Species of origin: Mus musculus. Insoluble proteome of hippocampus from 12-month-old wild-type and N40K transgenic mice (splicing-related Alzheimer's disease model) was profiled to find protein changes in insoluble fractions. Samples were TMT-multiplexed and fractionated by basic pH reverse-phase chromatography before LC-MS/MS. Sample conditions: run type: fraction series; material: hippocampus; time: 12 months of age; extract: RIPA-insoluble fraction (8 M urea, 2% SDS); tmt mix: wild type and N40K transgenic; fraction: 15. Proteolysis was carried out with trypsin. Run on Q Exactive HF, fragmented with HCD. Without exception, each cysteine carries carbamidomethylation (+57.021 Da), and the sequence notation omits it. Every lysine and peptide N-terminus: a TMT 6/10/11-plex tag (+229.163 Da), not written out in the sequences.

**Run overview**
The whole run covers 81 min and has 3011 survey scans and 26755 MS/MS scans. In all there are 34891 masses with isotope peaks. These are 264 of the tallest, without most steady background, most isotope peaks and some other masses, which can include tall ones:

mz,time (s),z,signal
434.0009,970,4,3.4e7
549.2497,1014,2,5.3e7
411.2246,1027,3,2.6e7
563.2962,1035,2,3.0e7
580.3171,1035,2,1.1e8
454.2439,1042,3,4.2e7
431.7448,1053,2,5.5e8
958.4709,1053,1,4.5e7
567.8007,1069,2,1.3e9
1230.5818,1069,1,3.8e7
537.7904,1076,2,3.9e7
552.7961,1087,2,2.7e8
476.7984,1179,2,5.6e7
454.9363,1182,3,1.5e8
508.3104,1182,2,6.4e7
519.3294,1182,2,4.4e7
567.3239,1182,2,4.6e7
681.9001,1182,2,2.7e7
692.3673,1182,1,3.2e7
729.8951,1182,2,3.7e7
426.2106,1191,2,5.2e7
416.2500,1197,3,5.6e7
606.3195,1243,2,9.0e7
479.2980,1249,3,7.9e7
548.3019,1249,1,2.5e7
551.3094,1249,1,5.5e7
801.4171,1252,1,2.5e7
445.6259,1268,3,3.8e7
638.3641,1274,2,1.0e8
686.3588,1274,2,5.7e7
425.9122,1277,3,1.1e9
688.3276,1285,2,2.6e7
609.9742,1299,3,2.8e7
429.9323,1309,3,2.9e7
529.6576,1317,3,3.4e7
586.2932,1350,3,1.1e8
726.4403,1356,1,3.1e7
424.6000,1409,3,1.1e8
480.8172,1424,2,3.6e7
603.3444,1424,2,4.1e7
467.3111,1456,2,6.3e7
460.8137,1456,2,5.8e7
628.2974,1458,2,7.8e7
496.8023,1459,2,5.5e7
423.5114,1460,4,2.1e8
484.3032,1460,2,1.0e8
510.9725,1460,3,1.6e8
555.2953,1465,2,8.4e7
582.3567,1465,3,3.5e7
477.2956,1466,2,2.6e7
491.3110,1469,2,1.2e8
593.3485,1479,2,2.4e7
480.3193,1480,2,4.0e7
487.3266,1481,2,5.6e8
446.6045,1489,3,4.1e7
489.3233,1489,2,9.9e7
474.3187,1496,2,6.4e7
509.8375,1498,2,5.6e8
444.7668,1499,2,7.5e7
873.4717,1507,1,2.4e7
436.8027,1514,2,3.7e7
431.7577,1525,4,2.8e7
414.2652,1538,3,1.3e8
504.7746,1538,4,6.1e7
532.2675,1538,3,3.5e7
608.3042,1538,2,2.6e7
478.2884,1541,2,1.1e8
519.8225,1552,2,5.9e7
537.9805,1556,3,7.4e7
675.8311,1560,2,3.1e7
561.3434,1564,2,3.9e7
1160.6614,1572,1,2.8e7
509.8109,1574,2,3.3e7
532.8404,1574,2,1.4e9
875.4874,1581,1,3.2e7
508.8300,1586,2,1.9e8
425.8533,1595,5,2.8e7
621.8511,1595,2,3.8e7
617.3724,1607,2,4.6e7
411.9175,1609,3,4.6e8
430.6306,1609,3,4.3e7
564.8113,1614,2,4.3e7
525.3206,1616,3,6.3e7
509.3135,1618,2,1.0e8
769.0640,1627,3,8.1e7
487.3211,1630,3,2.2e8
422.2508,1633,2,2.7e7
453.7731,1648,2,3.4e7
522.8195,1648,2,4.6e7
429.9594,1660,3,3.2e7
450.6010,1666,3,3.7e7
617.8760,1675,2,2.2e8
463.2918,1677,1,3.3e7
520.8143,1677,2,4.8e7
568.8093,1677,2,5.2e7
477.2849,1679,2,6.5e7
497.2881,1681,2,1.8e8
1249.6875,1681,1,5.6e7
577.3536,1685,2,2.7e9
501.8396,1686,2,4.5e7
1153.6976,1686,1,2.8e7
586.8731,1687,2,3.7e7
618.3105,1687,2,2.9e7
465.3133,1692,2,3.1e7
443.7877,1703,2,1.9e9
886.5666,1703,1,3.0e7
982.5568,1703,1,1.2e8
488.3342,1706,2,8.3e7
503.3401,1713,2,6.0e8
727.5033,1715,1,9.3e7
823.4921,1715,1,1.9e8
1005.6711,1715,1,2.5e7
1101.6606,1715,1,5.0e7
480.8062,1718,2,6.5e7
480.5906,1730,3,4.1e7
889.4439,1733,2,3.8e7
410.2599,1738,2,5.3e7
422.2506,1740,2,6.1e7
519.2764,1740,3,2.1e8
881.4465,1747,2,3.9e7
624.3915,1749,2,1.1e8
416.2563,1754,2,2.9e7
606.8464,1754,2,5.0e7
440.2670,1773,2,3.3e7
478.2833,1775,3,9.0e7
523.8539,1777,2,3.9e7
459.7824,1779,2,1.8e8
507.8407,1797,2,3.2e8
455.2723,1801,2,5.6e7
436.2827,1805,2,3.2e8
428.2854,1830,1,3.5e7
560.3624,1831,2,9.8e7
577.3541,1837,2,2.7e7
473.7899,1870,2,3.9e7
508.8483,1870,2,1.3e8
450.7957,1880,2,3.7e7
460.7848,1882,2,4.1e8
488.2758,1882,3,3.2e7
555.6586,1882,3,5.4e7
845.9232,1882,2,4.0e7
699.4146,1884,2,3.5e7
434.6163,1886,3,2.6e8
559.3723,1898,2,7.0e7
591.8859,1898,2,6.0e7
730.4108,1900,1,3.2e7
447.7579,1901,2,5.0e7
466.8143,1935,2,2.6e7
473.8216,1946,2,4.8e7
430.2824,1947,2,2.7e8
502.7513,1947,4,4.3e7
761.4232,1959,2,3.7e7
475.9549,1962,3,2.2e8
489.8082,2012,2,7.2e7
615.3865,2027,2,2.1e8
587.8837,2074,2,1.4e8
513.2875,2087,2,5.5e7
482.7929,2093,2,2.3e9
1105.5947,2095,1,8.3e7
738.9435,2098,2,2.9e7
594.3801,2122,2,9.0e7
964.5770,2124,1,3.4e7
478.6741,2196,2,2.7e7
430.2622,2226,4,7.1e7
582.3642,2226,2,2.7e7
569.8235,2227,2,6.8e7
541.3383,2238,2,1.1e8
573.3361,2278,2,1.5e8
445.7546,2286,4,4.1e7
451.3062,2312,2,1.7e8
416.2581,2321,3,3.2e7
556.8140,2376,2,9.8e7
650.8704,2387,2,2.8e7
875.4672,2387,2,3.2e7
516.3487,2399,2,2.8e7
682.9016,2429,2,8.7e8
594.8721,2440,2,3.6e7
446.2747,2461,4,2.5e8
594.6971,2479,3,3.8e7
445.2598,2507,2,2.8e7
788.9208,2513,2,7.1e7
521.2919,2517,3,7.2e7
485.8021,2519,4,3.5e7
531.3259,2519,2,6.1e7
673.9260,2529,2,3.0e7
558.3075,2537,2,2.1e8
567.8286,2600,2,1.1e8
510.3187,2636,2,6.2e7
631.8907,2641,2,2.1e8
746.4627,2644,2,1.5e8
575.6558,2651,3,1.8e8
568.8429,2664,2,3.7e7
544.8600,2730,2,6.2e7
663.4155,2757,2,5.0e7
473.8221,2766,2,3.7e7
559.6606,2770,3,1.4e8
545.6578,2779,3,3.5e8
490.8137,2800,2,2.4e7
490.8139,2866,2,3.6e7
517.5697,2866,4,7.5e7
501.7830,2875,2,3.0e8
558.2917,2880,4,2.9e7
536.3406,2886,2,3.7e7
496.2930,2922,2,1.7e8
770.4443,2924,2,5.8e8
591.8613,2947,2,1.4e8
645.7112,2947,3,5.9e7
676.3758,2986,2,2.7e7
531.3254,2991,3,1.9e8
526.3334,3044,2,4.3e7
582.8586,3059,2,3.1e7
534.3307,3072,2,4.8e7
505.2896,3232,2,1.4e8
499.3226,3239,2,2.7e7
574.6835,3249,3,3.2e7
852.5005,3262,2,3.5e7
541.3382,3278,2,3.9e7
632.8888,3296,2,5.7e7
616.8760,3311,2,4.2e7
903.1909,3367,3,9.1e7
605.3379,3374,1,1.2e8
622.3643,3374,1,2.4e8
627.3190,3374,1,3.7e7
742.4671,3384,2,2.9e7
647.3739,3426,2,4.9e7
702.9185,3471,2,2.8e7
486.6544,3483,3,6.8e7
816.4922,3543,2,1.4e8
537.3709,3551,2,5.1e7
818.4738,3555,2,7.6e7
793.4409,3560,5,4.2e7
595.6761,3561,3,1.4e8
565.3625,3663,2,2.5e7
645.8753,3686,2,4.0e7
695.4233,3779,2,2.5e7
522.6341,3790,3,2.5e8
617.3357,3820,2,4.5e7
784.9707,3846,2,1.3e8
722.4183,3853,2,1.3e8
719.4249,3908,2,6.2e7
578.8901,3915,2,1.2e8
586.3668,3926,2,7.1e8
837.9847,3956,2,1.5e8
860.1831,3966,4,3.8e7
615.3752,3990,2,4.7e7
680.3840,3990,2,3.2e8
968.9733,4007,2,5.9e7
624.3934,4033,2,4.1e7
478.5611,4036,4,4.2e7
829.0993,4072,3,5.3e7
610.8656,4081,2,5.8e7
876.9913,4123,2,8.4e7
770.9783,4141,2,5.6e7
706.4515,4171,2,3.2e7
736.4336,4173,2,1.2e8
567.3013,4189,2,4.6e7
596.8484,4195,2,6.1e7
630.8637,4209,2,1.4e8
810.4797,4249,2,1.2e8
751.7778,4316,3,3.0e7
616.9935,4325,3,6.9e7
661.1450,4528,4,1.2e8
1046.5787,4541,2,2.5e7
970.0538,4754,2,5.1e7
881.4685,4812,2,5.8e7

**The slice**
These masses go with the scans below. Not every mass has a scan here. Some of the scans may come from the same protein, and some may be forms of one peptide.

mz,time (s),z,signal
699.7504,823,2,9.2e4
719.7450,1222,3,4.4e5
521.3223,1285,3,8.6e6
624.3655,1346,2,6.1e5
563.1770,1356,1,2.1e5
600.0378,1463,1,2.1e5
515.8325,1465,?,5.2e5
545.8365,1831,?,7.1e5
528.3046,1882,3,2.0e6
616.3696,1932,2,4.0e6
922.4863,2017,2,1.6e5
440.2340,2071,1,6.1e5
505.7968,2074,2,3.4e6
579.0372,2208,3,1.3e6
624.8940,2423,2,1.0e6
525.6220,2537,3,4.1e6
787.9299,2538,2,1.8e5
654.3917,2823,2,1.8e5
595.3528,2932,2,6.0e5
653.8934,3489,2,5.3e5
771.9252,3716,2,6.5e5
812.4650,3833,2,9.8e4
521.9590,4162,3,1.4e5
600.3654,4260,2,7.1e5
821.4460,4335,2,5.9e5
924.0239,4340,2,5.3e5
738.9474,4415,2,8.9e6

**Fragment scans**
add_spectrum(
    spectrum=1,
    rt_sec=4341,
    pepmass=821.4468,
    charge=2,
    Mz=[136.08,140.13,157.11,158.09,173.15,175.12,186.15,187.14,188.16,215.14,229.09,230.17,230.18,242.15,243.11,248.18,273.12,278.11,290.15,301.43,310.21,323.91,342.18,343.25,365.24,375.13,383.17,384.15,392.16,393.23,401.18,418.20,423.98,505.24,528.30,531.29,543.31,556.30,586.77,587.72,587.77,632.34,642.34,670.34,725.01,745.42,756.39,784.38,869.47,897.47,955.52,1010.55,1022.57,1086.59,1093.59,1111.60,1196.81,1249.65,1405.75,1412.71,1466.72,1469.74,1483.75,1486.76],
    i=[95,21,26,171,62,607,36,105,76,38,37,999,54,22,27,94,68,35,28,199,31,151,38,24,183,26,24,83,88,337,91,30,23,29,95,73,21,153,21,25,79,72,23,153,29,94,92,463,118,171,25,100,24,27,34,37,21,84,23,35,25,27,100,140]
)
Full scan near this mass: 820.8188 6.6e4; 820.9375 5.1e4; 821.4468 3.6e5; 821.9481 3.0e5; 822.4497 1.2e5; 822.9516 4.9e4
Peaks accounted for:
  175.12 y1
  290.15 y2
  418.20 y3
  531.29 y4
  632.34 y5
  745.42 y6
  1086.59 y9
  1249.65 y10
  393.23 b1
  556.30 b2
  670.34 b3
  784.38 b4
  897.47 b5
  1010.55 b6
  1111.60 b7
  157.11 y1-H2O
  158.09 y1-NH3
  273.12 y2-NH3
  401.18 y3-NH3
  955.52 y8-NH3
  1093.59 b7-H2O
  365.24 a1
  528.30 a2
  642.34 a3
  756.39 a4
  869.47 a5
  187.14 int LT-CO
  215.14 int LT
  229.09 int NN
  242.15 int IQ
  278.11 int YN
  342.18 int NNL
  392.16 int YNN
  505.24 int YNNL
  136.08 imm. Y
  230.17 intact tag
Best candidate: YYNNLLTIQDR (prob. 0.99)
Source protein: Alpha-N-acetylneuraminate alpha-2,8-sialyltransferase ST8SIA3 (St8sia3, Q64689)

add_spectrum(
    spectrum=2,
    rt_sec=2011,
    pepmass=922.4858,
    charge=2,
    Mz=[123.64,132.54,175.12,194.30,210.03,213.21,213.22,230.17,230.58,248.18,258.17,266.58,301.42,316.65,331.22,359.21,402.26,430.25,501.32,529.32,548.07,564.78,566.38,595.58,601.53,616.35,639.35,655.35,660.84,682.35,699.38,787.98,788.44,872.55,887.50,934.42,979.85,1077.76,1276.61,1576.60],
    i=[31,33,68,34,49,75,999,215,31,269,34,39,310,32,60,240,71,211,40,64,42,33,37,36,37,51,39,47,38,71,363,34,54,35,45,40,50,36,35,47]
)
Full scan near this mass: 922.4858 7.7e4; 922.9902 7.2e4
Peaks accounted for:
  175.12 y1
  699.38 y6
  359.21 b1
  430.25 b2
  529.32 b3
  616.35 b4
  788.44 b6
  887.50 b7
  682.35 y6-NH3
  331.22 a1
  402.26 a2
  501.32 a3
  230.17 intact tag
Best candidate: EAVSTAVEEPPTTQR (prob. 0.99)
Source protein: Ankyrin-2 (Ank2, Q8C8R3)

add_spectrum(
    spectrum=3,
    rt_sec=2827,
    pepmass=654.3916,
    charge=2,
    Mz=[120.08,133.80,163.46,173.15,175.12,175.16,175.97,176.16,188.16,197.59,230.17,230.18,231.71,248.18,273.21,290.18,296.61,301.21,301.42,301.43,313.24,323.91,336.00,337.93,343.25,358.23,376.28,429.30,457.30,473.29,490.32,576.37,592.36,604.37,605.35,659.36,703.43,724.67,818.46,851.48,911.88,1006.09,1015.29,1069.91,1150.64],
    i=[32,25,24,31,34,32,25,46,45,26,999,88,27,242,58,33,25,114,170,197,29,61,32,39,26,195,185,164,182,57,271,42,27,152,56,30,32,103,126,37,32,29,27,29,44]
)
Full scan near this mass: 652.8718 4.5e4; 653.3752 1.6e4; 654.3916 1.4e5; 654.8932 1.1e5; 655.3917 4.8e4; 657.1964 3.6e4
Peaks accounted for:
  376.28 y1
  490.32 y2
  605.35 y3
  851.48 y5
  301.21 b1
  358.23 b2
  457.30 b3
  604.37 b4
  703.43 b5
  818.46 b6
  473.29 y2-NH3
  273.21 a1
  429.30 a3
  576.37 a4
  120.08 imm. F
  230.17 intact tag
Best candidate: AGVFVDNK (prob. 0.99)
Source protein: Zinc finger E-box-binding homeobox 2 (Zeb2, Q9R0G7)

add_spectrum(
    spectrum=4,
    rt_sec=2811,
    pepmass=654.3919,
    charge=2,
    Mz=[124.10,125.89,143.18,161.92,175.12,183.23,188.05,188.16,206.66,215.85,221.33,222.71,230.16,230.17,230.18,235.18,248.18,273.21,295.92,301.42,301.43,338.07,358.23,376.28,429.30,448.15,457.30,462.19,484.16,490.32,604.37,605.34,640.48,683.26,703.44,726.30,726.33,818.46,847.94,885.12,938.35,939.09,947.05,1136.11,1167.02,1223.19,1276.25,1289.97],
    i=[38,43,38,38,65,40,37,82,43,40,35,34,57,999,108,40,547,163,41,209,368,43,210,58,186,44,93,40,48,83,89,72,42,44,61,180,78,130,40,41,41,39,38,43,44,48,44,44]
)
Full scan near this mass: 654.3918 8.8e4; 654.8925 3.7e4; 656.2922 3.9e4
The same precursor as scan 3 and at about the same time. Recurring here: scan 3's b2, b3, b4, b5, b6, y1, y2 and y3.
Peaks accounted for:
  376.28 y1
  490.32 y2
  605.34 y3
  358.23 b2
  457.30 b3
  604.37 b4
  703.44 b5
  818.46 b6
  273.21 a1
  429.30 a3
  230.17 intact tag
Best candidate: AGVFVDNK (prob. 0.98)
Source protein: Zinc finger E-box-binding homeobox 2 (Zeb2, Q9R0G7)

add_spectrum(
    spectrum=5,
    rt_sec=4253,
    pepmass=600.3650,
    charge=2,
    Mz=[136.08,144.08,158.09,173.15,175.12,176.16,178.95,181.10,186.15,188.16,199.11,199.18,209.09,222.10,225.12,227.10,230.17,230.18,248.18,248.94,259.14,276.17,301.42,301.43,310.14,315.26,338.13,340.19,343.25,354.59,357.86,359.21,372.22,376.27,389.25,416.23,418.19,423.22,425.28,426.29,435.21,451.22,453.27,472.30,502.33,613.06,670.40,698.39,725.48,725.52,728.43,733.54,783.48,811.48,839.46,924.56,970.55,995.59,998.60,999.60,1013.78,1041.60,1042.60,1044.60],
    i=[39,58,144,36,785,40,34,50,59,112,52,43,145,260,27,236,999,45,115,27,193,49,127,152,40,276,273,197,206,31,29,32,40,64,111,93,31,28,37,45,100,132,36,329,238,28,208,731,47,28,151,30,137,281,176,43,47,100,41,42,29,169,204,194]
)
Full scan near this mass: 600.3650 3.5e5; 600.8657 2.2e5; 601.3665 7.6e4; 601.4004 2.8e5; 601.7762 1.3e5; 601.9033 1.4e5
Peaks accounted for:
  175.12 y1
  276.17 y2
  389.25 y3
  502.33 y4
  343.25 b1
  698.39 b4
  811.48 b5
  924.56 b6
  158.09 y1-NH3
  259.14 y2-NH3
  372.22 y3-NH3
  839.46 y7-H2O
  315.26 a1
  670.40 a4
  783.48 a5
  230.17 intact tag
Best candidate: LPEELITR (prob. 0.50); else LEPELITR (prob. 0.45)
The peaks leave doubt about the order of one residue pair.
Source protein: Large ribosomal subunit protein bL9m (Mrpl9, Q8CA04), if the peptide is right

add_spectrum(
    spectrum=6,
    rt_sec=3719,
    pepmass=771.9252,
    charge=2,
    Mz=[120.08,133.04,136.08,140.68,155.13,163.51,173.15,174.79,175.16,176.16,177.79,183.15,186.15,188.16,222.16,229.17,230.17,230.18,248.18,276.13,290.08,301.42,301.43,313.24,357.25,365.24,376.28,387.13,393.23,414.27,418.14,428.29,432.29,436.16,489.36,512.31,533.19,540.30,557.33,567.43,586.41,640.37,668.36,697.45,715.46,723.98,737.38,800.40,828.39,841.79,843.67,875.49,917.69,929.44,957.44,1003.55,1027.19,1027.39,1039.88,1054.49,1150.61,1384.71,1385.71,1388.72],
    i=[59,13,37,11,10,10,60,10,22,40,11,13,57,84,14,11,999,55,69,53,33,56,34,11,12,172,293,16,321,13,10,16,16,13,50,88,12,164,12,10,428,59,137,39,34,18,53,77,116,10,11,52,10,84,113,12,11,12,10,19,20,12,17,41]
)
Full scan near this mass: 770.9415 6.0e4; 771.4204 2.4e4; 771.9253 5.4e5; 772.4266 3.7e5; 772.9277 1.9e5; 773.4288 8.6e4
Peaks accounted for:
  376.28 y1
  489.36 y2
  586.41 y3
  715.46 y4
  875.49 y5
  1003.55 y6
  1150.61 y7
  393.23 b1
  540.30 b2
  668.36 b3
  828.39 b4
  957.44 b5
  1054.49 b6
  697.45 y4-H2O
  365.24 a1
  512.31 a2
  640.37 a3
  800.40 a4
  929.44 a5
  276.13 int FQ
  290.08 int CE
  387.13 int CEP
  418.14 int QCE
  436.16 int FQC
  120.08 imm. F
  133.04 imm. C(cam)
  136.08 imm. Y
  230.17 intact tag
Best candidate: YFQCEPLK (prob. 0.99)
Source protein: CAP-Gly domain-containing linker protein 1 (Clip1, Q922J3)

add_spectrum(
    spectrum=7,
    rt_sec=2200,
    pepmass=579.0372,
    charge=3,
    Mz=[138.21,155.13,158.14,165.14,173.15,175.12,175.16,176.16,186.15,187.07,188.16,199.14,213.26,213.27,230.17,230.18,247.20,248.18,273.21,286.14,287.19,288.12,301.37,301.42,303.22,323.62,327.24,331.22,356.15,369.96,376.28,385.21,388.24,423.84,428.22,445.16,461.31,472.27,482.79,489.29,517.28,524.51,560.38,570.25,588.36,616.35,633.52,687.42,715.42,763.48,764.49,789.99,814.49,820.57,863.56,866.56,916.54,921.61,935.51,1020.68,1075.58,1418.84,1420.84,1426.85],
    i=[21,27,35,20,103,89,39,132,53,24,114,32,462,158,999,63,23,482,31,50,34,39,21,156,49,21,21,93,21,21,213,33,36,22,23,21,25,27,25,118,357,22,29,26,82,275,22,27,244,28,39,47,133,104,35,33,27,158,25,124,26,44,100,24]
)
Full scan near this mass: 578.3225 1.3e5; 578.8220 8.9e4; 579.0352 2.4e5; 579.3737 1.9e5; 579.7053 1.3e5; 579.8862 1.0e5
Peaks accounted for:
  376.28 y1
  820.57 y3
  921.61 y4
  461.31 y4^2+
  1020.68 y5
  560.38 y6^2+
  331.22 b1
  388.24 b2
  517.28 b3
  616.35 b4
  715.42 b5
  814.49 b6
  303.22 a1
  489.29 a3
  588.36 a4
  687.42 a5
  286.14 int GEV
  385.21 int GEVV
  230.17 intact tag
Best candidate: TGEVVVTSKK (prob. 0.99)
Source protein: SRC kinase signaling inhibitor 1 (Srcin1, Q9QWI6)

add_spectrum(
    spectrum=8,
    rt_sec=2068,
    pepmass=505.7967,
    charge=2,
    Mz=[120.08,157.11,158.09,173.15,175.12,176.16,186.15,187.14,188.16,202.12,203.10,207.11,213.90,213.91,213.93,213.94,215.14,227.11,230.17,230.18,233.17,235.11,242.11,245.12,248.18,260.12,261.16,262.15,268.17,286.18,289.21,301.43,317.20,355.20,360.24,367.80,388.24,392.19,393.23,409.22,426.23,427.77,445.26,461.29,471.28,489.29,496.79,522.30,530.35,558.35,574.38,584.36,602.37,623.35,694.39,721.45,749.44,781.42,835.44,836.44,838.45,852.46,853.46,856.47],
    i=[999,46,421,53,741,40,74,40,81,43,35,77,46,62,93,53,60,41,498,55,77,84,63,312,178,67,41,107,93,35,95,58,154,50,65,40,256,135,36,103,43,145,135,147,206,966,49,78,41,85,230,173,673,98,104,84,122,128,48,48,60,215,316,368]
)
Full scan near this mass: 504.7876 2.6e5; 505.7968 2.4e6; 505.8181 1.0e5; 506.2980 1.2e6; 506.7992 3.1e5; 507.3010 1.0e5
Peaks accounted for:
  175.12 y1
  262.15 y2
  409.22 y3
  522.30 y4
  623.35 y5
  694.39 y6
  317.20 b1
  388.24 b2
  489.29 b3
  602.37 b4
  749.44 b5
  157.11 y1-H2O
  158.09 y1-NH3
  245.12 y2-NH3
  392.19 y3-NH3
  471.28 b3-H2O
  584.36 b4-H2O
  289.21 a1
  360.24 a2
  461.29 a3
  574.38 a4
  721.45 a5
  496.79 p-H2O^2+
  187.14 int TL-CO
  207.11 int FS-CO
  215.14 int TL
  233.17 int LF-CO
  235.11 int FS
  261.16 int LF
  268.17 int ATL-H2O
  286.18 int ATL
  120.08 imm. F
  230.17 intact tag
Best candidate: SATLFSR (prob. 0.99)
Source protein: ATP-citrate synthase (Acly, Q91V92)

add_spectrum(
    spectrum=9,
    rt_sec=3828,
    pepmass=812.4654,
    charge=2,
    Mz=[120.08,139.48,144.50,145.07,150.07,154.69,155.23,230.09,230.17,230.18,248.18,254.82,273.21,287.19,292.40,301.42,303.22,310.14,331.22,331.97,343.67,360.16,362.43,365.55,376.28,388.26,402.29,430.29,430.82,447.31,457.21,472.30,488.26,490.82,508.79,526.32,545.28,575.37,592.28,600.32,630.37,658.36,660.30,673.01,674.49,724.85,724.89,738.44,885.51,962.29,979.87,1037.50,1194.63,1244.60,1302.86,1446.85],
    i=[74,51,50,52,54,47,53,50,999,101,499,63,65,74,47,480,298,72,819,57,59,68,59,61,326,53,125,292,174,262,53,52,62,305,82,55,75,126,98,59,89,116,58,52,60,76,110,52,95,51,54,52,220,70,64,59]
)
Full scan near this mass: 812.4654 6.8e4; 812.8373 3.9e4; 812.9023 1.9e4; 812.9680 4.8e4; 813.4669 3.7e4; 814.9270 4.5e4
Peaks accounted for:
  376.28 y1
  447.31 y2
  575.37 y3
  738.44 y4
  885.51 y5
  1194.63 y8
  331.22 b1
  430.29 b2
  303.22 a1
  402.29 a2
  310.14 int PPD
  360.16 int PDF
  457.21 int PPDF
  120.08 imm. F
  230.17 intact tag
Best candidate: TVPPDFYQAK (prob. 0.99)
Source protein: Metabotropic glutamate receptor 3 (Grm3, Q9QYS2)

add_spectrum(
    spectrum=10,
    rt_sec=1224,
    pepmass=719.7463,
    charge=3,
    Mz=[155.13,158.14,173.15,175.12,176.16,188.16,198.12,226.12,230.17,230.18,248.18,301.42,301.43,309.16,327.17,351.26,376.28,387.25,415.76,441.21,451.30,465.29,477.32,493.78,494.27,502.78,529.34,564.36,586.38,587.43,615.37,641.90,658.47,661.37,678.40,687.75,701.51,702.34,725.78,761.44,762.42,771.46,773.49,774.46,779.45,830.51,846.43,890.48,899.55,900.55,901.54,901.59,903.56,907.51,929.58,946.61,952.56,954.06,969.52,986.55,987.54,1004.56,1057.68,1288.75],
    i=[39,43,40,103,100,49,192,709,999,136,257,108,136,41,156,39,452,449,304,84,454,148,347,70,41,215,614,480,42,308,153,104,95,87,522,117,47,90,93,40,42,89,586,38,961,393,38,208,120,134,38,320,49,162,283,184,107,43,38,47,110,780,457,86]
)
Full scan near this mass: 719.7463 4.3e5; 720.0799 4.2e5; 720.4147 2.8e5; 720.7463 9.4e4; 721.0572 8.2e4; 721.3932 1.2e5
Peaks accounted for: none made
Best candidate: unidentified

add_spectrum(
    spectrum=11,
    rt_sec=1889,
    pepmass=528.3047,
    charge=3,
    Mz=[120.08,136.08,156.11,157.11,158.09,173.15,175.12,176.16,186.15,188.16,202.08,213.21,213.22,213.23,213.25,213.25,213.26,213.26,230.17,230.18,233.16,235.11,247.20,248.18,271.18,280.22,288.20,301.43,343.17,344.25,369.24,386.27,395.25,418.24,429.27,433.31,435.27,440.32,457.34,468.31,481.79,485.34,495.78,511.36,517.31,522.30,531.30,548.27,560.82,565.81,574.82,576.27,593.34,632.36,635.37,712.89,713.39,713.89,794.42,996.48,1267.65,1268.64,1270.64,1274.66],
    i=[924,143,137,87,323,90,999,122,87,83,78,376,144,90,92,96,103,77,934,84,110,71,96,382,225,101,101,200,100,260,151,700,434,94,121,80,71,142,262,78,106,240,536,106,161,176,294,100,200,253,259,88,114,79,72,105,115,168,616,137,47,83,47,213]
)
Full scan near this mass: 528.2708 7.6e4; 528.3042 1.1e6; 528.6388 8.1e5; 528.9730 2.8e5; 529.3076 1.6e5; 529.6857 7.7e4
Peaks accounted for:
  175.12 y1
  288.20 y2
  435.27 y3
  522.30 y4
  593.34 y5
  794.42 y7
  996.48 y9
  395.25 b3^2+
  495.78 b5^2+
  531.30 b6^2+
  574.82 b7^2+
  157.11 y1-H2O
  158.09 y1-NH3
  271.18 y2-NH3
  418.24 y3-NH3
  565.81 b7-H2O^2+
  202.08 int SN
  235.11 int SF
  120.08 imm. F
  230.17 intact tag
Best candidate: KSDSNASFLR (prob. 0.99)
Source protein: Ankyrin-2 (Ank2, Q8C8R3)

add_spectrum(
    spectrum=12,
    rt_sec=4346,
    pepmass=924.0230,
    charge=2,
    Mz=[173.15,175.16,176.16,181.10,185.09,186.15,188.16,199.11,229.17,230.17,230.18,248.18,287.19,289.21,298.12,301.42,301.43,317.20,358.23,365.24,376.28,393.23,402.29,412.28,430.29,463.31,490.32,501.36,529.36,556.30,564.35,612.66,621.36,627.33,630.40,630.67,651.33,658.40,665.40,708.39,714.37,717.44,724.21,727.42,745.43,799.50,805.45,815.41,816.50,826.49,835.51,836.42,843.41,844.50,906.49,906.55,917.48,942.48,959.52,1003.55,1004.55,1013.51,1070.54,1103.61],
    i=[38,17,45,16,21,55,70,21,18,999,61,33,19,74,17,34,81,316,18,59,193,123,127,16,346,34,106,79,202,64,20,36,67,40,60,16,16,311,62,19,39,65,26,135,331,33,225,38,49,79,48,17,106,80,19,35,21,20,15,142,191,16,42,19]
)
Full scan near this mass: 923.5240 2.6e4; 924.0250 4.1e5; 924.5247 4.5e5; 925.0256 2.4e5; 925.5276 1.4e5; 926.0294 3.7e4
Peaks accounted for:
  376.28 y1
  490.32 y2
  621.36 y3
  708.39 y4
  805.45 y5
  906.49 y6
  1003.55 y7
  317.20 b1
  430.29 b2
  529.36 b3
  658.40 b4
  745.43 b5
  844.50 b6
  412.28 b2-H2O
  727.42 b5-H2O
  826.49 b6-H2O
  289.21 a1
  402.29 a2
  501.36 a3
  630.40 a4
  717.44 a5
  816.50 a6
  181.10 int PT-H2O
  185.09 int PS
  199.11 int PT
  230.17 intact tag
Best candidate: SLVESVPTPSMNK (prob. 0.99)
Source protein: Inorganic pyrophosphatase 2, mitochondrial (Ppa2, Q91VM9)

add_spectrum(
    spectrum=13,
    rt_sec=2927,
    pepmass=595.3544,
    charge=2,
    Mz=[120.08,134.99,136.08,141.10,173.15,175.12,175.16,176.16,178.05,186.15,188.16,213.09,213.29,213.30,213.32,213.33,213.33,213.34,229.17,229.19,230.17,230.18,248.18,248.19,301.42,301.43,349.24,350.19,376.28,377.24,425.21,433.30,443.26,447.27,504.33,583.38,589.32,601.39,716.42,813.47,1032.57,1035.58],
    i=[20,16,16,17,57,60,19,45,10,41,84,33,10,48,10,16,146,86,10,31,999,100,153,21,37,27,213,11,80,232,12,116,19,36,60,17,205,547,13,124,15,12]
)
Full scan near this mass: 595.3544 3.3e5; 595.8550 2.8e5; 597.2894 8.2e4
Peaks accounted for:
  376.28 y1
  433.30 y2
  504.33 y3
  601.39 y4
  716.42 y5
  813.47 y6
  377.24 b1
  589.32 b3
  583.38 y4-H2O
  350.19 y5-NH3^2+
  349.24 a1
  213.09 int PD
  120.08 imm. F
  230.17 intact tag
Best candidate: FPDPAGK (prob. 0.99)
Source protein: Chitobiosyldiphosphodolichol beta-mannosyltransferase (Alg1, Q921Q3)

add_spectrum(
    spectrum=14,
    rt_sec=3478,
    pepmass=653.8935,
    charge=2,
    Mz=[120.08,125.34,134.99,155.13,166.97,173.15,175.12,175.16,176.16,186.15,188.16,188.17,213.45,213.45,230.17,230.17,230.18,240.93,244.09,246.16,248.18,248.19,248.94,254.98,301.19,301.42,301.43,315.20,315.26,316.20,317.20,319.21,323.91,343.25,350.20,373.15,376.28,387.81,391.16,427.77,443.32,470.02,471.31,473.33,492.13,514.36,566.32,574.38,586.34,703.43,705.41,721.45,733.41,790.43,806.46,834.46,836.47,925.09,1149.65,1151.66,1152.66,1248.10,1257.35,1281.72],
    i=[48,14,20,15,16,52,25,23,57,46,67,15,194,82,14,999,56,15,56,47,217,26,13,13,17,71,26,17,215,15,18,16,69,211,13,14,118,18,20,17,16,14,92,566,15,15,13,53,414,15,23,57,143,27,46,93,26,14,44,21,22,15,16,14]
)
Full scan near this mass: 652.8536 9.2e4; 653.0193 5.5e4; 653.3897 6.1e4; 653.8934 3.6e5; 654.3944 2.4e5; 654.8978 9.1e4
Peaks accounted for:
  376.28 y1
  473.33 y2
  574.38 y3
  721.45 y4
  836.47 y5
  343.25 b1
  471.31 b2
  586.34 b3
  733.41 b4
  834.46 b5
  703.43 y4-H2O
  315.26 a1
  443.32 a2
  705.41 a4
  806.46 a5
  244.09 int QD
  391.16 int QDF
  120.08 imm. F
  230.17 intact tag
Best candidate: IQDFTPK (prob. 0.99)
Source protein: FHF complex subunit HOOK interacting protein 2A (Fhip2a, Q8CDM8)

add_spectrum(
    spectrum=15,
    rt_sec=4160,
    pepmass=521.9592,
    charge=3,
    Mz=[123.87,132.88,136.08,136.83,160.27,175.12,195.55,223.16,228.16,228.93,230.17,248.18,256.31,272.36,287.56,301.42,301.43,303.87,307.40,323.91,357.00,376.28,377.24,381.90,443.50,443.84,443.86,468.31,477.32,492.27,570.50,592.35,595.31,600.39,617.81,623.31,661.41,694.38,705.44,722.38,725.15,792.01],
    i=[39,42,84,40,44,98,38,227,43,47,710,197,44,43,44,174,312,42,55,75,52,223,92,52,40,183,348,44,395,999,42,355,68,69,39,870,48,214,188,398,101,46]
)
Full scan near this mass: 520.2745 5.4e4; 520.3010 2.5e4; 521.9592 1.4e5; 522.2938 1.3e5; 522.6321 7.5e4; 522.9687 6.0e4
Peaks accounted for:
  376.28 y1
  477.32 y2
  592.35 y3
  705.44 y4
  377.24 b1
  492.27 b2
  623.31 b3
  722.38 b4
  595.31 a3
  694.38 a4
  230.17 intact tag
Best candidate: FDMVHIDTK (prob. 0.99)
Source protein: Disheveled-associated activator of morphogenesis 2 (Daam2, Q80U19)

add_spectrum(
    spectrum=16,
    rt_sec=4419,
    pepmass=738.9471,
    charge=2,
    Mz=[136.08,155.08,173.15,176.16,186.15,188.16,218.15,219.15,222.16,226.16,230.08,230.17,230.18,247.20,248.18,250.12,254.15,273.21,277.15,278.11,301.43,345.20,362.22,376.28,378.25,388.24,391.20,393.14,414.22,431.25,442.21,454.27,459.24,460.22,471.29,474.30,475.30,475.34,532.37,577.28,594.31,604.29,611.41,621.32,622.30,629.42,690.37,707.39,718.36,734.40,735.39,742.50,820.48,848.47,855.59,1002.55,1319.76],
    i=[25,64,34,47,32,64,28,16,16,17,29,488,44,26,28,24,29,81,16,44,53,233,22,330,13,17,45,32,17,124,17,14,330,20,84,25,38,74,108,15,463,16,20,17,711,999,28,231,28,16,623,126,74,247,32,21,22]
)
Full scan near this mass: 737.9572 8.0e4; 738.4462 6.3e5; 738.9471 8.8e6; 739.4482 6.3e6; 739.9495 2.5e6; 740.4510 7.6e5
Peaks accounted for:
  376.28 y1
  475.34 y2
  532.37 y3
  629.42 y4
  742.50 y5
  855.59 y6
  345.20 b1
  459.24 b2
  622.30 b3
  735.39 b4
  848.47 b5
  1002.55 b7
  611.41 y4-H2O
  442.21 b2-NH3
  604.29 b3-H2O
  718.36 b4-NH3
  431.25 a2
  594.31 a3
  707.39 a4
  820.48 a5
  155.08 int PG
  250.12 int NY-CO
  254.15 int PGV
  277.15 int YL
  278.11 int NY
  391.20 int NYL
  136.08 imm. Y
  230.17 intact tag
Best candidate: DNYLLPGVK (prob. 0.99)
Source protein: Metabotropic glutamate receptor 3 (Grm3, Q9QYS2)

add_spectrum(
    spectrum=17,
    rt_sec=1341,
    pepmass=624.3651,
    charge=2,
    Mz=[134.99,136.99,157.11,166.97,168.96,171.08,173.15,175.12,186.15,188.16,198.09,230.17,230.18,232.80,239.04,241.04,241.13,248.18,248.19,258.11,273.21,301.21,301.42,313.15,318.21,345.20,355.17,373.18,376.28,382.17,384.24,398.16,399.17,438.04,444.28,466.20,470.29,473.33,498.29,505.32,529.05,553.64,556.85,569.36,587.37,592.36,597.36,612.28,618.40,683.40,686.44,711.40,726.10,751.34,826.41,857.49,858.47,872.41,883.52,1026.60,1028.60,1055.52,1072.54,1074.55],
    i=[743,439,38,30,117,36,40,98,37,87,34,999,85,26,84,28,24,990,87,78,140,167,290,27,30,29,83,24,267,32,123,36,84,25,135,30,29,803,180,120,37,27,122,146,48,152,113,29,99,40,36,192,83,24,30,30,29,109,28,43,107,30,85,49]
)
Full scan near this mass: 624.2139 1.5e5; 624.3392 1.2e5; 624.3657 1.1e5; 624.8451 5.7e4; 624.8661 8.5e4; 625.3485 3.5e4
Peaks accounted for:
  376.28 y1
  473.33 y2
  587.37 y3
  686.44 y4
  301.21 b1
  569.36 y3-H2O
  883.52 y6-CH4SO
  384.24 b2-CH4SO
  498.29 b3-CH4SO
  597.36 b4-CH4SO
  711.40 b5-CH4SO
  273.21 a1
  592.36 p-CH4SO^2+
  230.17 intact tag
Best candidate: AM[Oxidation]NVNPK (prob. 0.99)
Source protein: Mitochondria-eating protein (Spata18, Q0P557)

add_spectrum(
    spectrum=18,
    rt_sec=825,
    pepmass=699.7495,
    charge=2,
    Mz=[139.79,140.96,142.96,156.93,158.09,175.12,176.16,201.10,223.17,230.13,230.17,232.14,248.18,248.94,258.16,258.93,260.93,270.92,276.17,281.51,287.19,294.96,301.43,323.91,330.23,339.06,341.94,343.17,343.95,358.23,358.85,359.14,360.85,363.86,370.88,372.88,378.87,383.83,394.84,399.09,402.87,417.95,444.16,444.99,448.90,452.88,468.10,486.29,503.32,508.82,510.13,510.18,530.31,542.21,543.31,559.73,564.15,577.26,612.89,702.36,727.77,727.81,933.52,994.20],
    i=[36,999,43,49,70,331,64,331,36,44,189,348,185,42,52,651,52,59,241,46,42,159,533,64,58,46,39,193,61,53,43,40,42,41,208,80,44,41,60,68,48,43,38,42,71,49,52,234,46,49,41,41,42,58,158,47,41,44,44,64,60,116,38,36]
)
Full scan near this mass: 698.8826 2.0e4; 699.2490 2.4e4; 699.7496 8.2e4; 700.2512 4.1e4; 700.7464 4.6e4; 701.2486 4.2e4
Peaks accounted for: none made
Best candidate: no reliable match

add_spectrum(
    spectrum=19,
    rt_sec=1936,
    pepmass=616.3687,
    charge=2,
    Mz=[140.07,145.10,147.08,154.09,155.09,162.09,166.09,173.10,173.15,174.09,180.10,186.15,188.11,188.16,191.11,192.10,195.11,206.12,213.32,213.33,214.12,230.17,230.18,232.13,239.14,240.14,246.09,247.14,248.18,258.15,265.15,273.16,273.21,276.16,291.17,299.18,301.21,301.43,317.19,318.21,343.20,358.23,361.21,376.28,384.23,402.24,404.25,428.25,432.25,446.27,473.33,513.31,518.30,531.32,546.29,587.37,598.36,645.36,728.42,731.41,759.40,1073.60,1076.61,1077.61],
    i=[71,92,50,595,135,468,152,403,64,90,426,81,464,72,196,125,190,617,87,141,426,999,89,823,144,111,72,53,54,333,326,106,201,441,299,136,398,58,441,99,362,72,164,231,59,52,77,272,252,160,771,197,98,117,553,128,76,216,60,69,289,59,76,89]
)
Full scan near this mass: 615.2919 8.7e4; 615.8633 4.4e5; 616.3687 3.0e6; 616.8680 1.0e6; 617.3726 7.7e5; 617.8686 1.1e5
Against scan 17, this peptide measures about 15.99 Da lighter. The peaks in common include that scan's b1, y1, y2 and y3.
Peaks accounted for:
  376.28 y1
  473.33 y2
  587.37 y3
  301.21 b1
  432.25 b2
  546.29 b3
  645.36 b4
  759.40 b5
  273.21 a1
  404.25 a2
  518.30 a3
  731.41 a5
  230.17 intact tag
Best candidate: AMNVNPK (prob. 0.99)
Source protein: Mitochondria-eating protein (Spata18, Q0P557)

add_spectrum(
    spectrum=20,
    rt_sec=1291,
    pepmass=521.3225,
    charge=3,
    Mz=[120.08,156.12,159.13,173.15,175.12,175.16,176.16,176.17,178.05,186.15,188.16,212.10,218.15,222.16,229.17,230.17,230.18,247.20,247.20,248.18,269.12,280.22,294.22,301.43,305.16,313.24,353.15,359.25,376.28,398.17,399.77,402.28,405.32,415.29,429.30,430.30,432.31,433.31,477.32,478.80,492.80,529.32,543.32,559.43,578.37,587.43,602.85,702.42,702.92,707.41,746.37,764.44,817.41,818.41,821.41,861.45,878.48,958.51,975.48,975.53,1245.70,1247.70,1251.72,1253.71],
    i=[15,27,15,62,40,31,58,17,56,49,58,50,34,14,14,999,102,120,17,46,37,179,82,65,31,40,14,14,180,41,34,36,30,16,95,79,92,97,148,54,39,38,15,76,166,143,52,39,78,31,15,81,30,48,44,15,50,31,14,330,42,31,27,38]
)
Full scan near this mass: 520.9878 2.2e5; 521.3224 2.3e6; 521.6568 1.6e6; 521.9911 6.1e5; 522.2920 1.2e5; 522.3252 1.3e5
Peaks accounted for:
  376.28 y1
  477.32 y2
  578.37 y3
  707.41 y4
  764.44 y5
  878.48 y6
  975.53 y7
  587.43 b1
  294.22 b1^2+
  399.77 b3^2+
  492.80 b5^2+
  543.32 b6^2+
  359.25 y1-NH3
  861.45 y6-NH3
  958.51 y7-NH3
  559.43 a1
  269.12 int PNG
  398.17 int PNGE
  230.17 intact tag
Best candidate: KPNGETTK (prob. 0.99)
Source protein: Sodium/calcium exchanger 1 (Slc8a1, P70414)

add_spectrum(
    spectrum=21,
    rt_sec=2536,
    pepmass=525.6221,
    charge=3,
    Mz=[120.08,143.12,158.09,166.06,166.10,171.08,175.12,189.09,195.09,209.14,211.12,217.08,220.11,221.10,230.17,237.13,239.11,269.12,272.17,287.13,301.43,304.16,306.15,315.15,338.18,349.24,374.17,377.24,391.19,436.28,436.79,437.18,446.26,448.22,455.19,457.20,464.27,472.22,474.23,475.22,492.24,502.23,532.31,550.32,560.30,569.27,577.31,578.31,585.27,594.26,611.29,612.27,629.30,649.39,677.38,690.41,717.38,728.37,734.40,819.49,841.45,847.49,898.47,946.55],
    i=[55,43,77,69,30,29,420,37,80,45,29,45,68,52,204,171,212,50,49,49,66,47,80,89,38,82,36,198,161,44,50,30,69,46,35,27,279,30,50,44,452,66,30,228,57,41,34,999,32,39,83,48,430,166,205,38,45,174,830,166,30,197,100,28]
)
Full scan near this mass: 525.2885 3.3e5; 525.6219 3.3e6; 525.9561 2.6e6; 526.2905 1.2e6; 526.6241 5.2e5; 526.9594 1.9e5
Peaks accounted for:
  175.12 y1
  304.16 y2
  391.19 y3
  492.24 y4
  629.30 y5
  315.15 y5^2+
  728.37 y6
  841.45 y7
  898.47 y8
  377.24 b1
  464.27 b2
  578.31 b3
  677.38 b4
  734.40 b5
  847.49 b6
  946.55 b7
  158.09 y1-NH3
  287.13 y2-NH3
  374.17 y3-NH3
  474.23 y4-H2O
  475.22 y4-NH3
  611.29 y5-H2O
  612.27 y5-NH3
  306.15 y5-H2O^2+
  446.26 b2-H2O
  560.30 b3-H2O
  717.38 b5-NH3
  349.24 a1
  436.28 a2
  550.32 a3
  649.39 a4
  819.49 a6
  171.08 int TS-H2O
  189.09 int TS
  209.14 int VH-CO
  211.12 int HT-CO
  217.08 int SE
  221.10 int HT-H2O
  237.13 int VH
  239.11 int HT
  338.18 int VHT
  455.19 int HTSE
  120.08 imm. F
  230.17 intact tag
Best candidate: FSNVGLVHTSER (prob. 0.99)
Source protein: SRC kinase signaling inhibitor 1 (Srcin1, Q9QWI6)

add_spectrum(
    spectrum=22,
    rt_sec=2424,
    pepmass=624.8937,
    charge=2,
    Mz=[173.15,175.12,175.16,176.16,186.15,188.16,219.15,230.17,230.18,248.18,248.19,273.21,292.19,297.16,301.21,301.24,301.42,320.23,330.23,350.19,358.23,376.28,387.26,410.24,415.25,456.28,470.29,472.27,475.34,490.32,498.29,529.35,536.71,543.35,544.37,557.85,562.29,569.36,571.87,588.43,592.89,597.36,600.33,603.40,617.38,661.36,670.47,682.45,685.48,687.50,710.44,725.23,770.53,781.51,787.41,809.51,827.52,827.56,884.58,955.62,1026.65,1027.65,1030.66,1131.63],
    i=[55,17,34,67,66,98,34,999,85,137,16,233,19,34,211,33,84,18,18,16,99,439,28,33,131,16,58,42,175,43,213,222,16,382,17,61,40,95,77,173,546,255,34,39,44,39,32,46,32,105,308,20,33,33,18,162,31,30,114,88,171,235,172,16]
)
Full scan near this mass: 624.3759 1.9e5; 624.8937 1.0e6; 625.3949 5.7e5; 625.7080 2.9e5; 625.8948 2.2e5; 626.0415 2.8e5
Peaks accounted for:
  376.28 y1
  475.34 y2
  588.43 y3
  687.50 y4
  301.21 b1
  358.23 b2
  415.25 b3
  562.29 b4
  661.36 b5
  670.47 y4-NH3
  770.53 y5-CH4SO
  827.56 y6-CH4SO
  884.58 y7-CH4SO
  498.29 b4-CH4SO
  597.36 b5-CH4SO
  710.44 b6-CH4SO
  809.51 b7-CH4SO
  273.21 a1
  330.23 a2
  387.26 a3
  592.89 p-CH4SO^2+
  230.17 intact tag
Best candidate: AGGM[Oxidation]VLVK (prob. 0.99)
Source protein: SRC kinase signaling inhibitor 1 (Srcin1, Q9QWI6)

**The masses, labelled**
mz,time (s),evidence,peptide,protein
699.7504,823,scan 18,unknown,-
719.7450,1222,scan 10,unknown,-
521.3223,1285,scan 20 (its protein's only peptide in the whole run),KPNGETTK,Slc8a1 (rests on one peptide)
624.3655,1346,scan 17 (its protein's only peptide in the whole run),AM[Oxidation]NVNPK,Spata18 (rests on one peptide)
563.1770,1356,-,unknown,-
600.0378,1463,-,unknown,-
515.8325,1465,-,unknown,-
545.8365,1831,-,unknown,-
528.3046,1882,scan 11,KSDSNASFLR,Ank2
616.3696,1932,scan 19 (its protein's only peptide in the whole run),AMNVNPK,Spata18 (rests on one peptide)
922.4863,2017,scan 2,EAVSTAVEEPPTTQR,Ank2
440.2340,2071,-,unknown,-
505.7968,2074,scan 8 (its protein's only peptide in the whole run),SATLFSR,Acly (rests on one peptide)
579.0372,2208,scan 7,TGEVVVTSKK,Srcin1
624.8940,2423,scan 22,AGGM[Oxidation]VLVK,Srcin1
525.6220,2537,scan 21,FSNVGLVHTSER,Srcin1
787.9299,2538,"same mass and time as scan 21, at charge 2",FSNVGLVHTSER,Srcin1
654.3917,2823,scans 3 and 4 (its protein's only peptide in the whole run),AGVFVDNK,Zeb2 (rests on one peptide)
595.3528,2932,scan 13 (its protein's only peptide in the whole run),FPDPAGK,Alg1 (rests on one peptide)
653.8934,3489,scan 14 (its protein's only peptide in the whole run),IQDFTPK,Fhip2a (rests on one peptide)
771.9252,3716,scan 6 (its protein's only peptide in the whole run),YFQCEPLK,Clip1 (rests on one peptide)
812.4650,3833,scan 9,TVPPDFYQAK,Grm3
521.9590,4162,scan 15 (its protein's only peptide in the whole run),FDMVHIDTK,Daam2 (rests on one peptide)
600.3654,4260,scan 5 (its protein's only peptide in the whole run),LPEELITR (uncertain),"Mrpl9, if the peptide is right (rests on one peptide)"
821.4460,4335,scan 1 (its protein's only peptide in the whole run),YYNNLLTIQDR,St8sia3 (rests on one peptide)
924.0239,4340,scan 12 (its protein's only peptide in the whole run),SLVESVPTPSMNK,Ppa2 (rests on one peptide)
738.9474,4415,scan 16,DNYLLPGVK,Grm3

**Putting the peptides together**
- Scans 2 and 11: 2 peptides of Ankyrin-2 (Ank2, Q8C8R3). These scans cover residues 28-37 and 3173-3187 of its 3898 residues.
- Scans 7, 21 and 22: 3 peptides of SRC kinase signaling inhibitor 1 (Srcin1, Q9QWI6). These scans cover residues 78-89, 452-459 and 1091-1100 of its 1250 residues.
- Scans 9 and 16: 2 peptides of Metabotropic glutamate receptor 3 (Grm3, Q9QYS2). These scans cover residues 82-90 and 190-199 of its 879 residues.